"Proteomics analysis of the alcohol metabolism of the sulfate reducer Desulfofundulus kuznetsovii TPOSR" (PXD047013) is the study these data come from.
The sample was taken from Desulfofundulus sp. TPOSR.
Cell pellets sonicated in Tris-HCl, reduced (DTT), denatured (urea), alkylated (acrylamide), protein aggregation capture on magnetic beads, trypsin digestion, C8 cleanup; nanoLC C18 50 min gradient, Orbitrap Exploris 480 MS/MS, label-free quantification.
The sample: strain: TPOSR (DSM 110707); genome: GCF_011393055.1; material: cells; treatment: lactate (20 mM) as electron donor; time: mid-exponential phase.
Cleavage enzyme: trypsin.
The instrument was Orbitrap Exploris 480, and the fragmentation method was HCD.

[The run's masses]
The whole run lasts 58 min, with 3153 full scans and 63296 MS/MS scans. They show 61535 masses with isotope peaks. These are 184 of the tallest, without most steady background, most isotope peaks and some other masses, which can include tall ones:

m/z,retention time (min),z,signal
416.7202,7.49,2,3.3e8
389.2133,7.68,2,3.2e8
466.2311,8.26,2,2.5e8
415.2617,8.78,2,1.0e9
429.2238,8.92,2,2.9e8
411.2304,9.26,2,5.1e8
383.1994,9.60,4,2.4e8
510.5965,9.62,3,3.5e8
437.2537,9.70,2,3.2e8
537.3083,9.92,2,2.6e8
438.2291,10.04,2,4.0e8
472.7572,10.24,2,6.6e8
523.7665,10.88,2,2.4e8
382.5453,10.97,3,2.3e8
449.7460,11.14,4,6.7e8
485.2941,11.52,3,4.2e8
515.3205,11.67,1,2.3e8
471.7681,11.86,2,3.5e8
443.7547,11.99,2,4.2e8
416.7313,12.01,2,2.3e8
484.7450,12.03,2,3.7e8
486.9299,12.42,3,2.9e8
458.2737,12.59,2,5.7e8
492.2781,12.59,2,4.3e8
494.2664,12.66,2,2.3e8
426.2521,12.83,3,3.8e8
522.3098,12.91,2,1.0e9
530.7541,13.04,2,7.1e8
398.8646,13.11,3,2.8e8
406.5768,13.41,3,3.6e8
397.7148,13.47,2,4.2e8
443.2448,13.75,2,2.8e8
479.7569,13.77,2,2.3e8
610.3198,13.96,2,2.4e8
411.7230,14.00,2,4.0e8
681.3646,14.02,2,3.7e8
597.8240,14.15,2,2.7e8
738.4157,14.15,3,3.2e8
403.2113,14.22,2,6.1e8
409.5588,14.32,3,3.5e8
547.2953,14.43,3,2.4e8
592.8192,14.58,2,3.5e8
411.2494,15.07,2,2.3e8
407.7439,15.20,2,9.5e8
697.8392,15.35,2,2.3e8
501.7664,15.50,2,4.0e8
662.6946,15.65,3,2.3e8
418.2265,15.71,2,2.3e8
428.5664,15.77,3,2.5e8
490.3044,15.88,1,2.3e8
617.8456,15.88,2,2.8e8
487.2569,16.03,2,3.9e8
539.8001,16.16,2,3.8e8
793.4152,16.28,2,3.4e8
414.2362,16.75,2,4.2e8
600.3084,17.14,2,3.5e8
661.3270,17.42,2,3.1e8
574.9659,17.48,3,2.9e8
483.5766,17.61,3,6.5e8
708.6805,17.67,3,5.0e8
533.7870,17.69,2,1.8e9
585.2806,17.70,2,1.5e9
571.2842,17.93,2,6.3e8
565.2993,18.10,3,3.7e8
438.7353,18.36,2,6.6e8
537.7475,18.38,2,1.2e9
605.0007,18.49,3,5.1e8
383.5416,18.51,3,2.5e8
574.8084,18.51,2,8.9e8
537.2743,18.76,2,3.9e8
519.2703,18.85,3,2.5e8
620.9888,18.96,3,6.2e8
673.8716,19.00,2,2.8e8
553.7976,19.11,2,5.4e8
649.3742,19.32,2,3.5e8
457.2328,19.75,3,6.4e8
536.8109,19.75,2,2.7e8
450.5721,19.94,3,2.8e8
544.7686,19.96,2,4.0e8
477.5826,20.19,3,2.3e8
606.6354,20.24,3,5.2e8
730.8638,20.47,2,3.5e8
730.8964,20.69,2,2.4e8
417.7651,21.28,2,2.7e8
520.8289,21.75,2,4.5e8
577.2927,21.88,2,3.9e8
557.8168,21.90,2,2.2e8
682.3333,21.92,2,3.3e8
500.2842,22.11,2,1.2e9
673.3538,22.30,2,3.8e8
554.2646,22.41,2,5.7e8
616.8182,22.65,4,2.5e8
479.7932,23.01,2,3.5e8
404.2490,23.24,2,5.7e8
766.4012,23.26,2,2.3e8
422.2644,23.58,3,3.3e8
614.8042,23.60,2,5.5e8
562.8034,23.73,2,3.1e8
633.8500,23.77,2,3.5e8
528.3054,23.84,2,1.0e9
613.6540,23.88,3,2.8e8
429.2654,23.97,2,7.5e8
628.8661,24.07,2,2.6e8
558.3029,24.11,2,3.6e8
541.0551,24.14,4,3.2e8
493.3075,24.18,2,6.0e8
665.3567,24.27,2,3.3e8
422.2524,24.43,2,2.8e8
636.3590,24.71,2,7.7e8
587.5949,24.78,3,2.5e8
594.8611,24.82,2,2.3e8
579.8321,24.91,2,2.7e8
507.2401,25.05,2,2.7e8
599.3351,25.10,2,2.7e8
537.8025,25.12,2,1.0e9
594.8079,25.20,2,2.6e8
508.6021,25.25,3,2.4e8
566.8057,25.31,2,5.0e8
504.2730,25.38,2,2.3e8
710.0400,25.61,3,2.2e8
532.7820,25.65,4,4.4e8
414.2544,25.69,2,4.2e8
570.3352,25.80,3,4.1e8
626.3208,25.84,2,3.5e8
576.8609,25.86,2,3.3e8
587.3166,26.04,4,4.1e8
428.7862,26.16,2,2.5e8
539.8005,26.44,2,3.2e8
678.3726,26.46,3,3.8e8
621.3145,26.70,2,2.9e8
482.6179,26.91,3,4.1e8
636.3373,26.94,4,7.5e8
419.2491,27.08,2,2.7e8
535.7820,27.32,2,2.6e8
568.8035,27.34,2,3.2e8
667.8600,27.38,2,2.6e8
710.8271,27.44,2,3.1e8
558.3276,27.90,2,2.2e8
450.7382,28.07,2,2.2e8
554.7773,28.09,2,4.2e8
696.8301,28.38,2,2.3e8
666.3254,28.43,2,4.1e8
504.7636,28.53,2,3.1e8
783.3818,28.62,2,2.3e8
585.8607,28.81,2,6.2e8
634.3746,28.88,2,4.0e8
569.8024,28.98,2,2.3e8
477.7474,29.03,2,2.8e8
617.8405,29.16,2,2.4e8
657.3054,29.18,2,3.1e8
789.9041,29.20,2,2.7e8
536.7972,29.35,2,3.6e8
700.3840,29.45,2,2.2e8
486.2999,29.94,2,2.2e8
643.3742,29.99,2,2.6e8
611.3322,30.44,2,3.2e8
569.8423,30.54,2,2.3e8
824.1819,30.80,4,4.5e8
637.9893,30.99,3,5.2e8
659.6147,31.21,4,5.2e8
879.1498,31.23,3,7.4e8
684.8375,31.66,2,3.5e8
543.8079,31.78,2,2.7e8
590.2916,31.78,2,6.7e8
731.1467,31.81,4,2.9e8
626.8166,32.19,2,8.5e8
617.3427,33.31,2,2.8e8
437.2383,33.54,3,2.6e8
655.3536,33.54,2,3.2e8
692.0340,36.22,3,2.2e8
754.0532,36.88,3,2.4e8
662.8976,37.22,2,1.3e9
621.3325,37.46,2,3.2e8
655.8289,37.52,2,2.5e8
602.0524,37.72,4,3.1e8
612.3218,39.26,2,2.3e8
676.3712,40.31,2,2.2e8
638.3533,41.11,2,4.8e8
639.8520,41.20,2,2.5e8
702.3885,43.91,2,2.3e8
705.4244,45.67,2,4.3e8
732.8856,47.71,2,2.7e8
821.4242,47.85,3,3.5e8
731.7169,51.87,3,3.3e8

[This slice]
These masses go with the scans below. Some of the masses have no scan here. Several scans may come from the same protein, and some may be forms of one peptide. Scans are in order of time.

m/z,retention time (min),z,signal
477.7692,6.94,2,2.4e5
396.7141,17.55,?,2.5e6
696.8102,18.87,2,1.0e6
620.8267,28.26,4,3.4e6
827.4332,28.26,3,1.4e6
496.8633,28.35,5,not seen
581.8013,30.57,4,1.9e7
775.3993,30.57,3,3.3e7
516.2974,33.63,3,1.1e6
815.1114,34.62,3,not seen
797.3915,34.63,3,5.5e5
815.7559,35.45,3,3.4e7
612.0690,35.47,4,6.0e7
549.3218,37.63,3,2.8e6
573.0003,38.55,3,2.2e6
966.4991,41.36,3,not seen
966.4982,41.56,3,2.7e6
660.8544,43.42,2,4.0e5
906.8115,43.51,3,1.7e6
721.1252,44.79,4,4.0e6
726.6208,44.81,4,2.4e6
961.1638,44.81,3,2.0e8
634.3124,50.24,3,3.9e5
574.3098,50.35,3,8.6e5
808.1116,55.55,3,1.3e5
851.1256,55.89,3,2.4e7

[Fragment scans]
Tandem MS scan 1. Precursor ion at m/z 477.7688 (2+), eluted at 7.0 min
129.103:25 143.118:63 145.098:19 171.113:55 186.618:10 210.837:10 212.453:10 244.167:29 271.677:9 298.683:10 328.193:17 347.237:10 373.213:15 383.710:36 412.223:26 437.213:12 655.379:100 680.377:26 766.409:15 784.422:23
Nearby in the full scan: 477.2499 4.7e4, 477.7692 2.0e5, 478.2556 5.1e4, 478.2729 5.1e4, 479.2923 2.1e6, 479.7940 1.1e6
Peak assignments: [(244.167, "y2 +PK"), (373.213, "y3 +E"), (655.379, "y6 +PGK"), (328.193, "y6^2+"), (784.422, "y7 +E"), (171.113, "b2 +AV"), (129.103, "y1-H2O"), (766.409, "y7-H2O"), (383.710, "y7-H2O^2+"), (143.118, "a2"), (412.223, "internal EPGK")]
Best hit: AVEPGKEPK
How sure: 0.98
Also possible: none in contention

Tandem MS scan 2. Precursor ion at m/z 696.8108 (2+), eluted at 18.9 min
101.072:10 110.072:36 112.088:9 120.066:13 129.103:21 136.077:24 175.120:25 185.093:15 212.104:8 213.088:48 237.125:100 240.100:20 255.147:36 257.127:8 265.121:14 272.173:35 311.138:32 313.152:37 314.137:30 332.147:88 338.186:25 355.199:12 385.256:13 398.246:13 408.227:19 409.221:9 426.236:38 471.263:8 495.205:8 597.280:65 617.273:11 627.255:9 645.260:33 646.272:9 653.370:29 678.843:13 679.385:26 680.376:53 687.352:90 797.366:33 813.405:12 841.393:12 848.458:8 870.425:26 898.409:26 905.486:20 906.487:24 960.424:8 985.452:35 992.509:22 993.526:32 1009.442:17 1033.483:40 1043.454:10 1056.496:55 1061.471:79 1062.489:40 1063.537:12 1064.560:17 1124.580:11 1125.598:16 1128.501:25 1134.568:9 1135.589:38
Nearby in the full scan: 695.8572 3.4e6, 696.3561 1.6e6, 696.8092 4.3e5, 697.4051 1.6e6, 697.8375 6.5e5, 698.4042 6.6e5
Peak assignments: [(120.066, "y1 +T"), (332.147, "y3 +PD"), (495.205, "y4 +Y"), (1128.501, "y11"), (646.272, "y12^2+ +Y"), (265.121, "b2 +TY"), (645.260, "b6"), (841.393, "b8 +PV"), (898.409, "b9 +G"), (1061.471, "b10 +Y"), (314.137, "y3-H2O"), (627.255, "b6-H2O"), (1043.454, "b10-H2O"), (237.125, "a2"), (617.273, "a6"), (1033.483, "a10"), (110.072, "imm(H)"), (136.077, "imm(Y)")]
Best hit: TYGADHPVGYPDT
How sure: 0.99
Also possible: none in contention

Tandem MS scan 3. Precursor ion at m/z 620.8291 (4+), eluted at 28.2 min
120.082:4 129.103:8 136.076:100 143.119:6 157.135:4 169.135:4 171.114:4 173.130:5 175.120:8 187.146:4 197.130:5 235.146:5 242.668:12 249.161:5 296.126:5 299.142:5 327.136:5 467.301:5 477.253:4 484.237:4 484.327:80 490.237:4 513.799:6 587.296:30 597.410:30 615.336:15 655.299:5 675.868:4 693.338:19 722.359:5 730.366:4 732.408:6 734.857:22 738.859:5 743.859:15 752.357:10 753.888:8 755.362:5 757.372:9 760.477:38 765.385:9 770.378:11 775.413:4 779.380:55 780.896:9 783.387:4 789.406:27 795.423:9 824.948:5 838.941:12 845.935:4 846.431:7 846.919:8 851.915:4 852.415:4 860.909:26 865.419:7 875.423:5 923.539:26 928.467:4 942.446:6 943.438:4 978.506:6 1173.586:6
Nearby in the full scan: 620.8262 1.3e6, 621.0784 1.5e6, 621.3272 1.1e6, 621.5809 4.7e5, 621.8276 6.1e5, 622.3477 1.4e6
Peak assignments: [(175.120, "y1 +R"), (484.327, "y4 +PVI"), (242.668, "y4^2+"), (597.410, "y5 +L"), (760.477, "y6 +Y"), (923.539, "y7 +Y"), (757.372, "b6"), (477.253, "b8^2+ +PV"), (1173.586, "b10 +GY"), (587.296, "b10^2+"), (693.338, "b12^2+ +PD"), (743.859, "b13^2+ +T"), (779.380, "b14^2+ +A"), (860.909, "b15^2+ +Y"), (942.446, "b16^2+ +Y"), (467.301, "y4-NH3"), (734.857, "b13-H2O^2+"), (770.378, "b14-H2O^2+"), (169.135, "internal PV-CO"), (197.130, "internal PV"), (299.142, "internal YY-CO"), (327.136, "internal YY"), (136.076, "imm(Y)")]
Best hit: RYGKDHPVGYPDTAYYLPVIR
How sure: 0.99
Also possible: none in contention

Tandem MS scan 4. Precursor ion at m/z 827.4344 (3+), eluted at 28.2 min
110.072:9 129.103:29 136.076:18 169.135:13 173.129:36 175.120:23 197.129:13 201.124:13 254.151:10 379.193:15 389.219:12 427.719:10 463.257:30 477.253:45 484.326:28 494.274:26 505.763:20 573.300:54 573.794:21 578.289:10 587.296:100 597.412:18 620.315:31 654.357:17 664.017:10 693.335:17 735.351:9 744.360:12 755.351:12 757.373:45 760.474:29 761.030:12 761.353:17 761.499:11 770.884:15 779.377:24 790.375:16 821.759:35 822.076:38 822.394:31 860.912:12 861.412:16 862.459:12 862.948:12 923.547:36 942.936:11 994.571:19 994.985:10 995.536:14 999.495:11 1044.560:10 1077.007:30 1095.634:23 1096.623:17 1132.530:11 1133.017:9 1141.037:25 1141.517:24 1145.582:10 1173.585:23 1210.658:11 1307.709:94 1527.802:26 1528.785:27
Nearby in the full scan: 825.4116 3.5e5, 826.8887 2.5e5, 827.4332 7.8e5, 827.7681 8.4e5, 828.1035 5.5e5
Same neutral mass as scan 3, in a different charge state and at about the same time. Recurring here: that scan's b12^2+, b14^2+, b15^2+, y1, y4, y5, y6 and y7.
Peak assignments: [(175.120, "y1 +R"), (484.326, "y4 +PVI"), (597.412, "y5 +L"), (760.474, "y6 +Y"), (923.547, "y7 +Y"), (994.571, "y8 +A"), (1095.634, "y9 +T"), (1210.658, "y10 +D"), (1307.709, "y11 +P"), (654.357, "y11^2+"), (1527.802, "y13 +GY"), (862.459, "y15^2+ +PV"), (620.315, "b5"), (757.373, "b6 +H"), (379.193, "b6^2+"), (427.719, "b7^2+ +P"), (477.253, "b8^2+ +V"), (505.763, "b9^2+ +G"), (1173.585, "b10 +Y"), (587.296, "b10^2+"), (693.335, "b12^2+ +PD"), (779.377, "b14^2+ +TA"), (860.912, "b15^2+ +Y"), (578.289, "b10-H2O^2+"), (735.351, "b13-NH3^2+"), (821.759, "precursor-NH3^3+"), (169.135, "internal PV-CO"), (197.129, "internal PV"), (254.151, "internal PVG"), (110.072, "imm(H)"), (136.076, "imm(Y)"), (861.412, "b15^2+ 13C")]
Best hit: RYGKDHPVGYPDTAYYLPVIR
How sure: 0.99
Also possible: none in contention

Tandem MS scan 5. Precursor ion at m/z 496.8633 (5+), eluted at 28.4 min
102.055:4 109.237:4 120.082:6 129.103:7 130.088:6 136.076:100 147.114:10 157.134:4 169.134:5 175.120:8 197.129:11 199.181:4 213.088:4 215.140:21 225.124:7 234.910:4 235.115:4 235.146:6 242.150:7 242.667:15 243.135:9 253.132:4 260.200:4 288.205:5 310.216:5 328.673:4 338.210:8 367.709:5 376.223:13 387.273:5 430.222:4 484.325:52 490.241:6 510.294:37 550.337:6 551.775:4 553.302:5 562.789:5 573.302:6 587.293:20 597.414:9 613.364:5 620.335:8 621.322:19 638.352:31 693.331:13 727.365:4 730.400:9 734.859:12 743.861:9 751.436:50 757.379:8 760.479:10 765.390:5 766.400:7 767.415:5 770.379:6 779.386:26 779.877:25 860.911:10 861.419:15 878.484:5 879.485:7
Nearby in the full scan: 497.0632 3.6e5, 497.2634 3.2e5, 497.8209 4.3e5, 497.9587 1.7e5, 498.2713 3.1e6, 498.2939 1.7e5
The same neutral mass as scan 4, in a different charge state and at about the same time. Recurring here: scan 4's b10^2+, b12^2+, b14^2+, b15^2+, y1, y4, y5 and y6.
Peak assignments: [(175.120, "y1 +R"), (288.205, "y2 +I"), (387.273, "y3 +V"), (484.325, "y4 +P"), (242.667, "y4^2+"), (597.414, "y5 +L"), (760.479, "y6 +Y"), (757.379, "b6"), (253.132, "b6^3+"), (587.293, "b10^2+"), (693.331, "b12^2+ +PD"), (743.861, "b13^2+ +T"), (779.386, "b14^2+ +A"), (860.911, "b15^2+ +Y"), (727.365, "y12-NH3^2+"), (734.859, "b13-H2O^2+"), (770.379, "b14-H2O^2+"), (169.134, "internal PV-CO"), (197.129, "internal PV"), (213.088, "internal PD"), (310.216, "internal LPV"), (136.076, "imm(Y)"), (861.419, "b15^2+ 13C")]
Best hit: RYGKDHPVGYPDTAYYLPVIR
How sure: 0.99
Also possible: none in contention

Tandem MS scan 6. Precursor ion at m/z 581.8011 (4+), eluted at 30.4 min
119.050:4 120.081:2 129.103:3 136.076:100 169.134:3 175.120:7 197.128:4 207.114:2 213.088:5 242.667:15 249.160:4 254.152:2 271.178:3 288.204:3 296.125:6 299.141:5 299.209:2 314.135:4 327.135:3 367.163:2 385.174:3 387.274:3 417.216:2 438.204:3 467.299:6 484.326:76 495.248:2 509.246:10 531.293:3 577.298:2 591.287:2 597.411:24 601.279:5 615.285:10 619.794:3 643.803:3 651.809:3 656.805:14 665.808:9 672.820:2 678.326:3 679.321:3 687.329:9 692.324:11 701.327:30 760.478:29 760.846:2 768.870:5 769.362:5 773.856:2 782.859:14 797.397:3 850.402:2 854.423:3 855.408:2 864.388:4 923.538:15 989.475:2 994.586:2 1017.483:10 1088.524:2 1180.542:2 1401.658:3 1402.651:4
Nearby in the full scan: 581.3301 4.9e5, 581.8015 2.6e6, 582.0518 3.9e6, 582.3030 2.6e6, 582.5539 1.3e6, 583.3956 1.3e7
Compared with scan 5, this peptide measures about 156.10 Da lighter. Shared peaks include that scan's y1, y2, y3, y4, y4^2+, y5 and y6. Shifted by that mass, divided by the ion's charge: scan 5's b6 to 601.279 (b5 here), b10^2+ to 509.246 (b9^2+ here), b12^2+ to 615.285 (b11^2+ here), b13^2+ to 665.808 (b12^2+ here), b14^2+ to 701.327 (b13^2+ here).
Peak assignments: [(175.120, "y1 +R"), (288.204, "y2 +I"), (387.274, "y3 +V"), (484.326, "y4 +P"), (242.667, "y4^2+"), (597.411, "y5 +L"), (299.209, "y5^2+"), (760.478, "y6 +Y"), (923.538, "y7 +Y"), (994.586, "y8 +A"), (601.279, "b5"), (797.397, "b7 +PV"), (854.423, "b8 +G"), (1017.483, "b9 +Y"), (509.246, "b9^2+"), (615.285, "b11^2+ +PD"), (665.808, "b12^2+ +T"), (1401.658, "b13 +A"), (701.327, "b13^2+"), (782.859, "b14^2+ +Y"), (864.388, "b15^2+ +Y"), (271.178, "y2-NH3"), (467.299, "y4-NH3"), (656.805, "b12-H2O^2+"), (692.324, "b13-H2O^2+"), (773.856, "b14-H2O^2+"), (577.298, "precursor-H2O^4+"), (169.134, "internal PV-CO"), (197.128, "internal PV"), (213.088, "internal PD"), (254.152, "internal PVG"), (296.125, "internal PDT-H2O"), (299.141, "internal YY-CO"), (314.135, "internal PDT"), (327.135, "internal YY"), (385.174, "internal PDTA"), (417.216, "internal PVGY"), (136.076, "imm(Y)"), (1402.651, "b13 13C")]
Best hit: YGKDHPVGYPDTAYYLPVIR
How sure: 0.99
Also possible: none in contention

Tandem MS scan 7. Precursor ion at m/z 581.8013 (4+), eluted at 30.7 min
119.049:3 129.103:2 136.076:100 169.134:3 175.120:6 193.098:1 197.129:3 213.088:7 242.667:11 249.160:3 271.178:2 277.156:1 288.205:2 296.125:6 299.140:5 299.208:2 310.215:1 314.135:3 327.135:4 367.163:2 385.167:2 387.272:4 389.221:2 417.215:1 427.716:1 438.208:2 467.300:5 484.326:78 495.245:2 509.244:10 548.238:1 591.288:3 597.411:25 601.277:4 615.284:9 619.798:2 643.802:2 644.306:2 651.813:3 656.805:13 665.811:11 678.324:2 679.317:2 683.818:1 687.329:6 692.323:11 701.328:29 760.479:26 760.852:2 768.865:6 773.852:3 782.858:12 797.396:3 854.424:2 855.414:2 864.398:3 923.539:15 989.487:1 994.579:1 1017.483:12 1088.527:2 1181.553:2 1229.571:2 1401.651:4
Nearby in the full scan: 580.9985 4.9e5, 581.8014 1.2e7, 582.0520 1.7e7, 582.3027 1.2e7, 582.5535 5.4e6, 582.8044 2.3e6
Same precursor as scan 6 and at about the same time. Shared peaks include that scan's y3, y4, y4^2+, y5, y5^2+, y6, y7 and y8.
Peak assignments: [(175.120, "y1 +R"), (288.205, "y2 +I"), (387.272, "y3 +V"), (484.326, "y4 +P"), (242.667, "y4^2+"), (597.411, "y5 +L"), (299.208, "y5^2+"), (760.479, "y6 +Y"), (923.539, "y7 +Y"), (994.579, "y8 +A"), (601.277, "b5"), (797.396, "b7 +PV"), (854.424, "b8 +G"), (427.716, "b8^2+"), (1017.483, "b9 +Y"), (509.244, "b9^2+"), (1229.571, "b11 +PD"), (615.284, "b11^2+"), (665.811, "b12^2+ +T"), (1401.651, "b13 +A"), (701.328, "b13^2+"), (782.858, "b14^2+ +Y"), (864.398, "b15^2+ +Y"), (271.178, "y2-NH3"), (467.300, "y4-NH3"), (656.805, "b12-H2O^2+"), (692.323, "b13-H2O^2+"), (773.852, "b14-H2O^2+"), (193.098, "a2"), (989.487, "a9"), (169.134, "internal PV-CO"), (197.129, "internal PV"), (213.088, "internal PD"), (249.160, "internal YL-CO"), (277.156, "internal YL"), (296.125, "internal PDT-H2O"), (299.140, "internal YY-CO"), (310.215, "internal LPV"), (314.135, "internal PDT"), (327.135, "internal YY"), (417.215, "internal PVGY"), (548.238, "internal PDTAY"), (136.076, "imm(Y)")]
Best hit: YGKDHPVGYPDTAYYLPVIR
How sure: 0.99
Also possible: none in contention

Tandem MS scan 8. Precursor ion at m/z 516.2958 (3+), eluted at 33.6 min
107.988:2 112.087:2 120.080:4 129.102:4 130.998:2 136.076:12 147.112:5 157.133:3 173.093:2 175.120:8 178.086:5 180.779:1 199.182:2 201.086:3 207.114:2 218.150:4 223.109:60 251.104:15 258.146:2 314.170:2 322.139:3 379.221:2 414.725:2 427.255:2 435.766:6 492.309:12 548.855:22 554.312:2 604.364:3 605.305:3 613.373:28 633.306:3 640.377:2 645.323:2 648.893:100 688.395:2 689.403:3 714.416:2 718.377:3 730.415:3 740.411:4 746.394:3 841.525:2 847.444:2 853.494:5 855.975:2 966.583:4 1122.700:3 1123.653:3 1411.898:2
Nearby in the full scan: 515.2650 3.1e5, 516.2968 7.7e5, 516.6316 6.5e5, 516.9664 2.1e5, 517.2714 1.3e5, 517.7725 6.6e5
Peak assignments: [(175.120, "y1 +R"), (379.221, "y6^2+"), (435.766, "y7^2+ +L"), (492.309, "y8^2+ +L"), (548.855, "y9^2+ +I"), (613.373, "y10^2+ +E"), (648.893, "y11^2+ +A"), (730.415, "y12^2+ +Y"), (251.104, "b2 +SY"), (322.139, "b3 +A"), (740.411, "y6-NH3"), (853.494, "y7-NH3"), (427.255, "y7-NH3^2+"), (966.583, "y8-NH3"), (604.364, "y10-H2O^2+"), (640.377, "y11-NH3^2+"), (223.109, "a2"), (173.093, "internal AE-CO"), (201.086, "internal AE"), (314.170, "internal AEI"), (112.087, "imm(R-NH3)"), (136.076, "imm(Y)")]
Best hit: SYAEILLNQAIRR
How sure: 0.99
Also possible: none in contention

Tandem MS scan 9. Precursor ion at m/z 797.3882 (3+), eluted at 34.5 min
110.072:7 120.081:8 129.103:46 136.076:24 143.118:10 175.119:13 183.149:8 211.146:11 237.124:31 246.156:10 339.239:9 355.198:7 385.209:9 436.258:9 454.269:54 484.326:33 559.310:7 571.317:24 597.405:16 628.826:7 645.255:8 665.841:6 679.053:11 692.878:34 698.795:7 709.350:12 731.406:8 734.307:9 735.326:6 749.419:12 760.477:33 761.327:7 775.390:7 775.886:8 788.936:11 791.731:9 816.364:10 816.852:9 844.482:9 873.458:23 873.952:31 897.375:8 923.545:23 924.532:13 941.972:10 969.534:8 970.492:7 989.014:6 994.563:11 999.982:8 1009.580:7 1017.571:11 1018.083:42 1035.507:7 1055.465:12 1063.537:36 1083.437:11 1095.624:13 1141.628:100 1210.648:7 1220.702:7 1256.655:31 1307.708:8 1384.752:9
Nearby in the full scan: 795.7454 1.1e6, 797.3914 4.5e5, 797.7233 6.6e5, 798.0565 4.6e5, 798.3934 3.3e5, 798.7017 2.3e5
Peak assignments: none made
Best hit: not identified

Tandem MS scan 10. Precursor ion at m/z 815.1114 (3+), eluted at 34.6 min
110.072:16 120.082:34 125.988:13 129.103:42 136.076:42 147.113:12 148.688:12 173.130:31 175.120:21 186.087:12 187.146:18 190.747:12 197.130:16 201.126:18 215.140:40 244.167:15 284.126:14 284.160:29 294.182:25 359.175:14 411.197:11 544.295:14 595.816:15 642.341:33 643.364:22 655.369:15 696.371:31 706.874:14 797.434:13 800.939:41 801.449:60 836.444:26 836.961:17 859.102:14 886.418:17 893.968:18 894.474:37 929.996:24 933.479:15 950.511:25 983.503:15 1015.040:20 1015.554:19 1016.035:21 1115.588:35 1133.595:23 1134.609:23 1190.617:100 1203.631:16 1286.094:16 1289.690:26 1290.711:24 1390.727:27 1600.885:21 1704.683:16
Peak assignments: [(147.113, "y1 +K"), (1133.595, "y10"), (1190.617, "y11 +G"), (595.816, "y11^2+"), (1289.690, "y12 +V"), (1390.727, "y13 +T"), (1600.885, "y15 +PI"), (800.939, "y15^2+"), (215.140, "b2 +IT"), (129.103, "y1-H2O"), (1115.588, "y10-H2O"), (197.130, "b2-H2O"), (1290.711, "b13-H2O"), (187.146, "a2"), (120.082, "imm(F)")]
Best hit: ITAIDIDVPITVGPAFEGESIRK isolated at M+2
How sure: 0.90
Also possible: none in contention

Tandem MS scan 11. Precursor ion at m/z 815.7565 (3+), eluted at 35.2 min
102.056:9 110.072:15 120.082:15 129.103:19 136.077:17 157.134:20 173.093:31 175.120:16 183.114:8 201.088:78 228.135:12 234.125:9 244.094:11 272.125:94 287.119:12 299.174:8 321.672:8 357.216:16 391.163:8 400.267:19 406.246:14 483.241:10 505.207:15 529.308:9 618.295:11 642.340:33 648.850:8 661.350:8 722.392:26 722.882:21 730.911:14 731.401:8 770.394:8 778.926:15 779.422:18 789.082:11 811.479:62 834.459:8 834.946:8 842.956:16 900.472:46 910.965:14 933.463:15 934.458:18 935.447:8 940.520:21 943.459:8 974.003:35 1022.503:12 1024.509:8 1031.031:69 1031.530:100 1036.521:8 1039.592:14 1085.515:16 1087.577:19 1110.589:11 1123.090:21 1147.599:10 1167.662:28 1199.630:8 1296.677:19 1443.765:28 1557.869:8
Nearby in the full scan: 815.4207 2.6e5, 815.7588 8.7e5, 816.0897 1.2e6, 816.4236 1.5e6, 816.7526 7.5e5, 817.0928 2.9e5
Peak assignments: [(175.120, "y1 +R"), (400.267, "y3 +PK"), (529.308, "y4 +E"), (811.479, "y7 +PGK"), (406.246, "y7^2+"), (940.520, "y8 +E"), (1039.592, "y9 +V"), (1167.662, "y11 +GA"), (1296.677, "y12 +E"), (648.850, "y12^2+"), (1443.765, "y13 +F"), (722.392, "y13^2+"), (778.926, "y14^2+ +I"), (842.956, "y15^2+ +Q"), (900.472, "y16^2+ +D"), (974.003, "y17^2+ +F"), (1031.031, "y18^2+ +N"), (1087.577, "y19^2+ +I"), (1123.090, "y20^2+ +A"), (201.088, "b2 +AE"), (272.125, "b3 +A"), (1022.503, "y18-NH3^2+"), (173.093, "a2"), (228.135, "internal IN"), (244.094, "internal DQ"), (299.174, "internal AIN"), (391.163, "internal FDQ"), (505.207, "internal NFDQ"), (102.056, "imm(E)"), (120.082, "imm(F)"), (779.422, "y14^2+ 13C"), (1031.530, "y18^2+ 13C")]
Best hit: AEAINFDQIFEGAVEPGKEPKR
How sure: 0.99
Also possible: none in contention

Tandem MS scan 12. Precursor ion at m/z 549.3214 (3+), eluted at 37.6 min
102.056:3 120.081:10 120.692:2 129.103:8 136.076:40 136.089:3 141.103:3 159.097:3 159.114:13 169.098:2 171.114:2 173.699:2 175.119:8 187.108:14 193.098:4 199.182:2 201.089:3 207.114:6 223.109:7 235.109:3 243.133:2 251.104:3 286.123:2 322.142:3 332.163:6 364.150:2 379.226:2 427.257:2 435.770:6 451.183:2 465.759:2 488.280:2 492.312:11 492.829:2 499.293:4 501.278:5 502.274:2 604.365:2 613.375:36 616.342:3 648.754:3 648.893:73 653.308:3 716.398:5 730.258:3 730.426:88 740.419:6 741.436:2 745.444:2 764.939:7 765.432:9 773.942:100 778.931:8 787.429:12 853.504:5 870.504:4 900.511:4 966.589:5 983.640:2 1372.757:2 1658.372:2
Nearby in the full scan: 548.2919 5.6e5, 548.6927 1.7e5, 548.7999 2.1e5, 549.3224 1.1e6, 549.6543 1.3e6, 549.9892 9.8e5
Compared with scan 8, the neutral mass is about 99.08 Da heavier. The peaks in common include scan 8's y1, y6^2+, y7^2+, y8^2+, y10^2+, y11^2+ and y12^2+.
Peak assignments: [(175.119, "y1 +R"), (379.226, "y6^2+"), (435.770, "y7^2+ +L"), (492.312, "y8^2+ +L"), (613.375, "y10^2+ +EI"), (648.893, "y11^2+ +A"), (730.426, "y12^2+ +Y"), (773.942, "y13^2+ +S"), (187.108, "b2 +VS"), (740.419, "y6-NH3"), (853.504, "y7-NH3"), (427.257, "y7-NH3^2+"), (966.589, "y8-NH3"), (604.365, "y10-H2O^2+"), (764.939, "y13-H2O^2+"), (765.432, "y13-NH3^2+"), (169.098, "b2-H2O"), (332.163, "b3-H2O"), (159.114, "a2"), (201.089, "internal AE"), (207.114, "internal YA-CO"), (223.109, "internal SY-CO"), (235.109, "internal YA"), (243.133, "internal EI"), (251.104, "internal SY"), (322.142, "internal SYA"), (364.150, "internal YAE"), (451.183, "internal SYAE"), (102.056, "imm(E)"), (136.076, "imm(Y)")]
Best hit: VSYAEILLNQAIRR
How sure: 0.99
Also possible: none in contention

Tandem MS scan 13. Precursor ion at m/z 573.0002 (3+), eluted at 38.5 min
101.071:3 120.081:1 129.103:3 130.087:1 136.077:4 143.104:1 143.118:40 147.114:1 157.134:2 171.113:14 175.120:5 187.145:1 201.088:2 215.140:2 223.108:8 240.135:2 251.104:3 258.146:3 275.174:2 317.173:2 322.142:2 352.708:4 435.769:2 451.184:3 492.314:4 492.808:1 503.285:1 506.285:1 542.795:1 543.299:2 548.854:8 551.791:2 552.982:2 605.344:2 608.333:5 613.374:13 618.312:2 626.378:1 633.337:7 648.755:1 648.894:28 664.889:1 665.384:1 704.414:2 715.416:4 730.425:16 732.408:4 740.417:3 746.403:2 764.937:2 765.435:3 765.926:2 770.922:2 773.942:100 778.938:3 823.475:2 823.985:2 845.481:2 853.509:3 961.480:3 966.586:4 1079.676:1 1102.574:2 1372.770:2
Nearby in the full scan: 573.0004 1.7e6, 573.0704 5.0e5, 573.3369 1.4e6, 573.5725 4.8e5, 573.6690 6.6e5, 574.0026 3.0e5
Relative to scan 12, this peptide measures about 71.04 Da heavier. Shared peaks include that scan's y1, y7^2+, y8^2+, y10^2+, y11^2+, y12^2+ and y13^2+. Moved by the same mass: that scan's b2 to 258.146 (b3 here).
Peak assignments: [(175.120, "y1 +R"), (435.769, "y7^2+"), (492.314, "y8^2+ +L"), (548.854, "y9^2+ +I"), (613.374, "y10^2+ +E"), (648.894, "y11^2+ +A"), (730.425, "y12^2+ +Y"), (773.942, "y13^2+ +S"), (823.475, "y14^2+ +V"), (171.113, "b2 +AV"), (258.146, "b3 +S"), (626.378, "y5-NH3"), (740.417, "y6-NH3"), (853.509, "y7-NH3"), (966.586, "y8-NH3"), (1079.676, "y9-NH3"), (764.937, "y13-H2O^2+"), (765.435, "y13-NH3^2+"), (240.135, "b3-H2O"), (143.118, "a2"), (201.088, "internal AE"), (223.108, "internal SY-CO"), (251.104, "internal SY"), (322.142, "internal SYA"), (451.184, "internal SYAE"), (101.071, "imm(Q)"), (136.077, "imm(Y)")]
Best hit: AVSYAEILLNQAIRR
How sure: 0.99
Also possible: none in contention

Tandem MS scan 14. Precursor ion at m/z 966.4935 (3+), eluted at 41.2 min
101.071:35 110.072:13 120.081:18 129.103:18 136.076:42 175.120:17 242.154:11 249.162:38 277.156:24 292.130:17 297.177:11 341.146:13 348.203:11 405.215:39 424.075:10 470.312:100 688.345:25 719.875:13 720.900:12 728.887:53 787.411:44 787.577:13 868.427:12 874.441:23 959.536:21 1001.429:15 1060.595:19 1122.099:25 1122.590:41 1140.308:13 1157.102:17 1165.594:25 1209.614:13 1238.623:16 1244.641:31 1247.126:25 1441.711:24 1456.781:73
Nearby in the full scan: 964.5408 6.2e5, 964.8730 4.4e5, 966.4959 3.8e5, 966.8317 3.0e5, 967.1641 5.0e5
Peak assignments: [(175.120, "y1 +R"), (470.312, "y4 +PVV"), (959.536, "y9"), (1060.595, "y10 +T"), (1456.781, "y13 +PPW[+15.9949]"), (728.887, "y13^2+"), (1122.099, "y20^2+"), (1165.594, "y21^2+ +S"), (1247.126, "y22^2+ +Y"), (277.156, "b2 +YL"), (405.215, "b3 +Q"), (1441.711, "b12"), (1244.641, "y11-H2O"), (719.875, "y13-H2O^2+"), (1157.102, "y21-NH3^2+"), (1238.623, "y22-NH3^2+"), (249.162, "a2"), (292.130, "internal QY"), (341.146, "internal PEN"), (348.203, "internal PLH"), (688.345, "internal PENPLH"), (101.071, "imm(Q)"), (110.072, "imm(H)"), (120.081, "imm(F)"), (136.076, "imm(Y)")]
Best hit: YLQYSPENPLHVPPW[+15.9949]TGFIGDPVVR
How sure: 0.30
Also possible: none in contention

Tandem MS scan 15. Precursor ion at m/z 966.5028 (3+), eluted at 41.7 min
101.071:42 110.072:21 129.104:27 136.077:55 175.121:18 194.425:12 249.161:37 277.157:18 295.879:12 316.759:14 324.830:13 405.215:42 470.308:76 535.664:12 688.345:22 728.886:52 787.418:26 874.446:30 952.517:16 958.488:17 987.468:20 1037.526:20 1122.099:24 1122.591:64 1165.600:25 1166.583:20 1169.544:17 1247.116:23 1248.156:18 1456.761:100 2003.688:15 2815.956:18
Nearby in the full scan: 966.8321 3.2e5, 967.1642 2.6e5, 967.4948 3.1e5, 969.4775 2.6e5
Peak assignments: [(175.121, "y1 +R"), (470.308, "y4 +PVV"), (1456.761, "y13"), (728.886, "y13^2+"), (1122.099, "y20^2+"), (1165.600, "y21^2+ +S"), (1247.116, "y22^2+ +Y"), (874.446, "y23^3+ +Q"), (277.157, "b2 +YL"), (405.215, "b3 +Q"), (249.161, "a2"), (688.345, "internal PENPLH"), (101.071, "imm(Q)"), (110.072, "imm(H)"), (136.077, "imm(Y)"), (1122.591, "y20^2+ 13C")]
Best hit: YLQYSPENPLHVPPW[+15.9949]TGFIGDPVVR
How sure: 0.30
Also possible: none in contention

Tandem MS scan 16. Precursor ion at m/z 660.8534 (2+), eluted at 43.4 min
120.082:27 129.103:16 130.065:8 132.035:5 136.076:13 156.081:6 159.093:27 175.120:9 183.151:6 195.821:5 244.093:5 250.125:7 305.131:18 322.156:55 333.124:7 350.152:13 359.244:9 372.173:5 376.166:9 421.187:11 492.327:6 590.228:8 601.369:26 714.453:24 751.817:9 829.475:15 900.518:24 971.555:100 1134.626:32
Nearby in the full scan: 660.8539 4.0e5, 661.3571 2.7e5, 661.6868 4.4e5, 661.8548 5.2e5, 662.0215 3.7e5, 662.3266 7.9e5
Peak assignments: [(175.120, "y1 +R"), (359.244, "y3 +AI"), (601.369, "y5 +IE"), (714.453, "y6 +I"), (829.475, "y7 +D"), (900.518, "y8 +A"), (971.555, "y9 +A"), (1134.626, "y10 +Y"), (350.152, "b2 +WY"), (421.187, "b3 +A"), (322.156, "a2"), (136.076, "imm(Y)"), (159.093, "imm(W)")]
Best hit: WYAADIIEAIR
How sure: 0.99
Also possible: none in contention

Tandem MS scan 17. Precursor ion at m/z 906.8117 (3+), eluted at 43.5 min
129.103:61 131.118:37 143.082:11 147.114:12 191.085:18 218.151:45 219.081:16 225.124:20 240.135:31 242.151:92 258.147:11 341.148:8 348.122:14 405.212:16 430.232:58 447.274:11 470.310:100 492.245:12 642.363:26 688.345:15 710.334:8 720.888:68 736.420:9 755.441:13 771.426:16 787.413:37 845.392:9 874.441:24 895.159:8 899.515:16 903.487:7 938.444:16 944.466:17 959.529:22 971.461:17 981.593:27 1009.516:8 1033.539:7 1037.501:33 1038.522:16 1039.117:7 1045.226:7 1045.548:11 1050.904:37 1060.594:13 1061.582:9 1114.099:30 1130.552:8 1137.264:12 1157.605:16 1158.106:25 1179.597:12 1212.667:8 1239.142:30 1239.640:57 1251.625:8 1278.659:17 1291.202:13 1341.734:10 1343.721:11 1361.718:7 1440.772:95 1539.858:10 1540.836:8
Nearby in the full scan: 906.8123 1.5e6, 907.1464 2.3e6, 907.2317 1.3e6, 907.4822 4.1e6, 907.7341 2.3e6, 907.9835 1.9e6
Peak assignments: [(470.310, "y4"), (642.363, "y6 +GD"), (755.441, "y7 +I"), (959.529, "y9 +GF"), (1060.594, "y10 +T"), (1343.721, "y12 +PW"), (1440.772, "y13 +P"), (720.888, "y13^2+"), (1539.858, "y14 +V"), (1114.099, "y20^2+"), (1157.605, "y21^2+ +S"), (1239.142, "y22^2+ +Y"), (242.151, "b2 +LQ"), (405.212, "b3 +Y"), (492.245, "b4 +S"), (1179.597, "b10"), (1278.659, "b11 +V"), (688.345, "b12^2+ +P"), (225.124, "b2-NH3"), (341.148, "internal PEN"), (447.274, "internal PLHV"), (1158.106, "y21^2+ 13C"), (1239.640, "y22^2+ 13C")]
Best hit: LQYSPENPLHVPPWTGFIGDPVVR
How sure: 0.90
Also possible: none in contention

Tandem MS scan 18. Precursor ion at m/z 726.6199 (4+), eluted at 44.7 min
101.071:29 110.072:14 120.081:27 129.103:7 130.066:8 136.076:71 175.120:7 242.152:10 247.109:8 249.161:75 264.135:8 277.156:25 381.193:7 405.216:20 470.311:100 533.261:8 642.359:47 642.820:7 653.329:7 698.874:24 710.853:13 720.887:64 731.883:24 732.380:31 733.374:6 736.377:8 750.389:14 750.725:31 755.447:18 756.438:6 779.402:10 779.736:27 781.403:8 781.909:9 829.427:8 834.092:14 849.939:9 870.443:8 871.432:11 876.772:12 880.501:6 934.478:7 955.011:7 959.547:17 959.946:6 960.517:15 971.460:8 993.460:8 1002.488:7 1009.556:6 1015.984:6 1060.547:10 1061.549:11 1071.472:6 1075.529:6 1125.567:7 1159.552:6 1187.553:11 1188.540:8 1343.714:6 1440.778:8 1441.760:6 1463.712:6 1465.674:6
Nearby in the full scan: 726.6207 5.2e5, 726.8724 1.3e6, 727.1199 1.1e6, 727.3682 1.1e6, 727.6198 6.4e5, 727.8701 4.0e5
Peak assignments: none made
Best hit: none found

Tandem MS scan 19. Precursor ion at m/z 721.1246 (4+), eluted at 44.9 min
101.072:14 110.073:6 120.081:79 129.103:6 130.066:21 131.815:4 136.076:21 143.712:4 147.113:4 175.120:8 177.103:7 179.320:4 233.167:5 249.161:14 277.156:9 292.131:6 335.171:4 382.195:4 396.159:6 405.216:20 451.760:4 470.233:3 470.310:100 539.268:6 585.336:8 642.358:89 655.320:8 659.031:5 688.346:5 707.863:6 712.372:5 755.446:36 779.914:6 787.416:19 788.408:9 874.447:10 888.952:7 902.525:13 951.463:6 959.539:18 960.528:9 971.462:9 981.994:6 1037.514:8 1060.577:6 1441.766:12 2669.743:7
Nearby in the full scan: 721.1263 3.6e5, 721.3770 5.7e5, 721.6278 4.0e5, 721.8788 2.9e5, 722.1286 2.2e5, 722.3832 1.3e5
Relative to scan 17, this peptide measures about 163.06 Da heavier. The peaks in common include scan 17's y4, y6, y7, y9 and y10. Shifted by that mass: that scan's b2 to 405.216 (b3 here).
Peak assignments: [(175.120, "y1 +R"), (470.310, "y4 +PVV"), (585.336, "y5 +D"), (642.358, "y6 +G"), (755.446, "y7 +I"), (902.525, "y8 +F"), (451.760, "y8^2+"), (959.539, "y9 +G"), (1060.577, "y10 +T"), (277.156, "b2 +YL"), (405.216, "b3 +Q"), (655.320, "b5 +YS"), (712.372, "y13-NH3^2+"), (249.161, "a2"), (292.131, "internal QY"), (539.268, "internal PPWTG"), (688.346, "internal PENPLH"), (101.072, "imm(Q)"), (110.073, "imm(H)"), (120.081, "imm(F)"), (136.076, "imm(Y)")]
Best hit: YLQYSPENPLHVPPWTGFIGDPVVR
How sure: 0.90
Also possible: none in contention

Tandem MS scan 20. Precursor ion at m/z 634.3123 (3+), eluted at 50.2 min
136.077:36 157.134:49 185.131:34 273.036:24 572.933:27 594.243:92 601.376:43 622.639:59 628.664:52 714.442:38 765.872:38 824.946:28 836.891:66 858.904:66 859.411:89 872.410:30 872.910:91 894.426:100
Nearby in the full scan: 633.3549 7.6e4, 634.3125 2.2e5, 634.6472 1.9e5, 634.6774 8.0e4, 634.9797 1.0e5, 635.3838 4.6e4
Peak assignments: [(601.376, "y5"), (714.442, "y6 +I"), (765.872, "y13^2+"), (858.904, "y15^2+ +GE"), (894.426, "y16^2+ +A"), (185.131, "b2 +LA"), (157.134, "a2"), (136.077, "imm(Y)"), (859.411, "y15^2+ 13C")]
Best hit: LAGEATWYAADIIEAIR + a calcium ion in place of two protons (+37.947 Da) (site open)
How sure: 0.25
Also possible: none in contention

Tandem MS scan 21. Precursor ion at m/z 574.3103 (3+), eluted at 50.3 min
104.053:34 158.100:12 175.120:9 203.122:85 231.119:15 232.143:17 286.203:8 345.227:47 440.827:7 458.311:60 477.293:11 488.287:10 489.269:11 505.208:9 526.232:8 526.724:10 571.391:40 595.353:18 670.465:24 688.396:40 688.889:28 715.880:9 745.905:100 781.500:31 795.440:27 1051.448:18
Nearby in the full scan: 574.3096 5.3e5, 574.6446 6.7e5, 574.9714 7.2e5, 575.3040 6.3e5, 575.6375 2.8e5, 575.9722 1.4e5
Peak assignments: [(175.120, "y1 +R"), (232.143, "y2 +G"), (345.227, "y3 +L"), (458.311, "y4 +I"), (571.391, "y5 +L"), (286.203, "y5^2+"), (670.465, "y6 +V"), (488.287, "y9^2+ +PGE[+21.9819]"), (595.353, "y11^2+ +TI"), (688.396, "y12^2+ +W"), (745.905, "y13^2+ +D"), (795.440, "y14^2+ +V"), (231.119, "b2 +MV"), (1051.448, "b9"), (203.122, "a2"), (104.053, "imm(M)")]
Best hit: MVDWTIPGEVLILGR plus a sodium ion in place of a proton (+21.982 Da), site not determined
How sure: 0.90
Also possible: none in contention

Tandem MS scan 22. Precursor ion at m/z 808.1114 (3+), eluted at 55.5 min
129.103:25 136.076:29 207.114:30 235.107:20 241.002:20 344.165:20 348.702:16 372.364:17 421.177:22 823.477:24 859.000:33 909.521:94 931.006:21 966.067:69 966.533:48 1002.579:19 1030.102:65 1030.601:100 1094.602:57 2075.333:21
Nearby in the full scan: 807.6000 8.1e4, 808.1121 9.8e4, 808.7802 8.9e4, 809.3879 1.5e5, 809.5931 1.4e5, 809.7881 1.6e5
Peak assignments: [(823.477, "y14^2+"), (859.000, "y15^2+ +A"), (909.521, "y16^2+ +T"), (966.067, "y17^2+ +I"), (1030.102, "y19^2+ +GA"), (1094.602, "y20^2+ +E"), (235.107, "b2 +AY"), (421.177, "b4 +EG"), (207.114, "a2"), (136.076, "imm(Y)"), (1030.601, "y19^2+ 13C")]
Best hit: AYEGAITAVSYAEILLNQAIRR
How sure: 0.90
Also possible: none in contention

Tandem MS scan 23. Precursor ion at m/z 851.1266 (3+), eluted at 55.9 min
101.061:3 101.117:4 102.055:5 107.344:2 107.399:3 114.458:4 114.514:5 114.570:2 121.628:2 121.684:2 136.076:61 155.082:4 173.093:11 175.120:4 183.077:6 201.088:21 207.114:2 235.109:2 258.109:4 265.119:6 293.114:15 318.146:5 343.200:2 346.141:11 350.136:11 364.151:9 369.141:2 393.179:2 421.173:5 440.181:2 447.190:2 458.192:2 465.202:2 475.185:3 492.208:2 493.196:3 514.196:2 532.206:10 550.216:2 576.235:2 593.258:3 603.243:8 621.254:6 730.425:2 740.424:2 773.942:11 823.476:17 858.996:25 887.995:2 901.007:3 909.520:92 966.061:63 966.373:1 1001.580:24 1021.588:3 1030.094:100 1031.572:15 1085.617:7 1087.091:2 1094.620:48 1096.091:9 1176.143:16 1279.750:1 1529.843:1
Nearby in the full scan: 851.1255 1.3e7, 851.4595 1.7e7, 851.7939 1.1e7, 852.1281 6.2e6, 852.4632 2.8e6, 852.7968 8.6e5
Relative to scan 22, this peptide measures about 129.05 Da heavier. Shared peaks include scan 22's y14^2+, y15^2+, y16^2+, y17^2+, y19^2+ and y20^2+. Moved by the same mass: that scan's b2 to 364.151 (b3 here), b4 to 550.216 (b5 here).
Peak assignments: [(175.120, "y1 +R"), (730.425, "y12^2+"), (773.942, "y13^2+ +S"), (823.476, "y14^2+ +V"), (858.996, "y15^2+ +A"), (909.520, "y16^2+ +T"), (966.061, "y17^2+ +I"), (1001.580, "y18^2+ +A"), (1030.094, "y19^2+ +G"), (1094.620, "y20^2+ +E"), (1176.143, "y21^2+ +Y"), (201.088, "b2 +EA"), (364.151, "b3 +Y"), (493.196, "b4 +E"), (550.216, "b5 +G"), (621.254, "b6 +A"), (740.424, "y6-NH3"), (1279.750, "y11-NH3"), (1529.843, "y13-NH3"), (901.007, "y16-NH3^2+"), (183.077, "b2-H2O"), (346.141, "b3-H2O"), (475.185, "b4-H2O"), (532.206, "b5-H2O"), (603.243, "b6-H2O"), (102.055, "a1"), (173.093, "a2"), (465.202, "a4"), (593.258, "a6"), (207.114, "internal AY-CO"), (235.109, "internal AY"), (258.109, "internal EGA"), (265.119, "internal YE-CO"), (293.114, "internal YE"), (343.200, "internal GAIT"), (350.136, "internal YEG"), (421.173, "internal AYEG"), (136.076, "imm(Y)")]
Best hit: EAYEGAITAVSYAEILLNQAIRR
How sure: 0.99
Also possible: none in contention

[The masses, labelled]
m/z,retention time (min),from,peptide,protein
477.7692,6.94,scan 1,AVEPGKEPK,CO-methylating acetyl-CoA synthase (A0A1M6DN89)
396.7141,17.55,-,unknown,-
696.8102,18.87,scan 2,TYGADHPVGYPDT,a variant or close relative of CO-methylating acetyl-CoA synthase (A0A1M6DN89)
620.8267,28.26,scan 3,RYGKDHPVGYPDTAYYLPVIR,CO-methylating acetyl-CoA synthase (A0A1M6DN89)
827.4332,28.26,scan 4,RYGKDHPVGYPDTAYYLPVIR,CO-methylating acetyl-CoA synthase (A0A1M6DN89)
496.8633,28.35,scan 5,RYGKDHPVGYPDTAYYLPVIR,CO-methylating acetyl-CoA synthase (A0A1M6DN89)
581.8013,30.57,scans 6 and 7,YGKDHPVGYPDTAYYLPVIR,CO-methylating acetyl-CoA synthase (A0A1M6DN89)
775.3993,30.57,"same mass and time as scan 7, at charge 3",YGKDHPVGYPDTAYYLPVIR,CO-methylating acetyl-CoA synthase (A0A1M6DN89)
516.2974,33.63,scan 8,SYAEILLNQAIRR,CO-methylating acetyl-CoA synthase (A0A1M6DN89)
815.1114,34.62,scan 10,ITAIDIDVPITVGPAFEGESIRK isolated at M+2,a variant or close relative of CO-methylating acetyl-CoA synthase (A0A1M6DN89)
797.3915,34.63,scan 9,unknown,-
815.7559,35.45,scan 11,AEAINFDQIFEGAVEPGKEPKR,CO-methylating acetyl-CoA synthase (A0A1M6DN89)
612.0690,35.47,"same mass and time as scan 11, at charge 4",AEAINFDQIFEGAVEPGKEPKR,CO-methylating acetyl-CoA synthase (A0A1M6DN89)
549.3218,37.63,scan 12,VSYAEILLNQAIRR,CO-methylating acetyl-CoA synthase (A0A1M6DN89)
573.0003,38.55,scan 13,AVSYAEILLNQAIRR,CO-methylating acetyl-CoA synthase (A0A1M6DN89)
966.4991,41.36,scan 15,YLQYSPENPLHVPPW[+15.9949]TGFIGDPVVR (only a guess),"CO-methylating acetyl-CoA synthase (A0A1M6DN89), if the peptide is right"
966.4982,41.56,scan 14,YLQYSPENPLHVPPW[+15.9949]TGFIGDPVVR (only a guess),"CO-methylating acetyl-CoA synthase (A0A1M6DN89), if the peptide is right"
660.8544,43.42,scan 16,WYAADIIEAIR,CO-methylating acetyl-CoA synthase (A0A1M6DN89)
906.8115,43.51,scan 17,LQYSPENPLHVPPWTGFIGDPVVR,CO-methylating acetyl-CoA synthase (A0A1M6DN89)
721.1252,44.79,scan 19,YLQYSPENPLHVPPWTGFIGDPVVR,CO-methylating acetyl-CoA synthase (A0A1M6DN89)
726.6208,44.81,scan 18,unknown,-
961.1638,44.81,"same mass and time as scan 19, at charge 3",YLQYSPENPLHVPPWTGFIGDPVVR,CO-methylating acetyl-CoA synthase (A0A1M6DN89)
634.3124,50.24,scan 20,LAGEATWYAADIIEAIR + a calcium ion in place of two protons (+37.947 Da) (site open) (only a guess),"a variant or close relative of CO-methylating acetyl-CoA synthase (A0A1M6DN89), if the peptide is right"
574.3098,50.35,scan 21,"MVDWTIPGEVLILGR and a sodium ion in place of a proton (+21.982 Da), position not fixed by the fragments",CO-methylating acetyl-CoA synthase (A0A1M6DN89)
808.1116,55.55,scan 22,AYEGAITAVSYAEILLNQAIRR,CO-methylating acetyl-CoA synthase (A0A1M6DN89)
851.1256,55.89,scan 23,EAYEGAITAVSYAEILLNQAIRR,CO-methylating acetyl-CoA synthase (A0A1M6DN89)

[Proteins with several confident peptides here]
- Scans 1, 2, 3, 4, 5, 6, 7, 8, 10, 11, 12, 13, 16, 17, 19, 21, 22 and 23: 15 peptides of CO-methylating acetyl-CoA synthase (SAMN02745219_00980, A0A1M6DN89, Desulfofundulus thermosubterraneus) or of its close relatives. Scans 14, 15 and 20 may belong here too.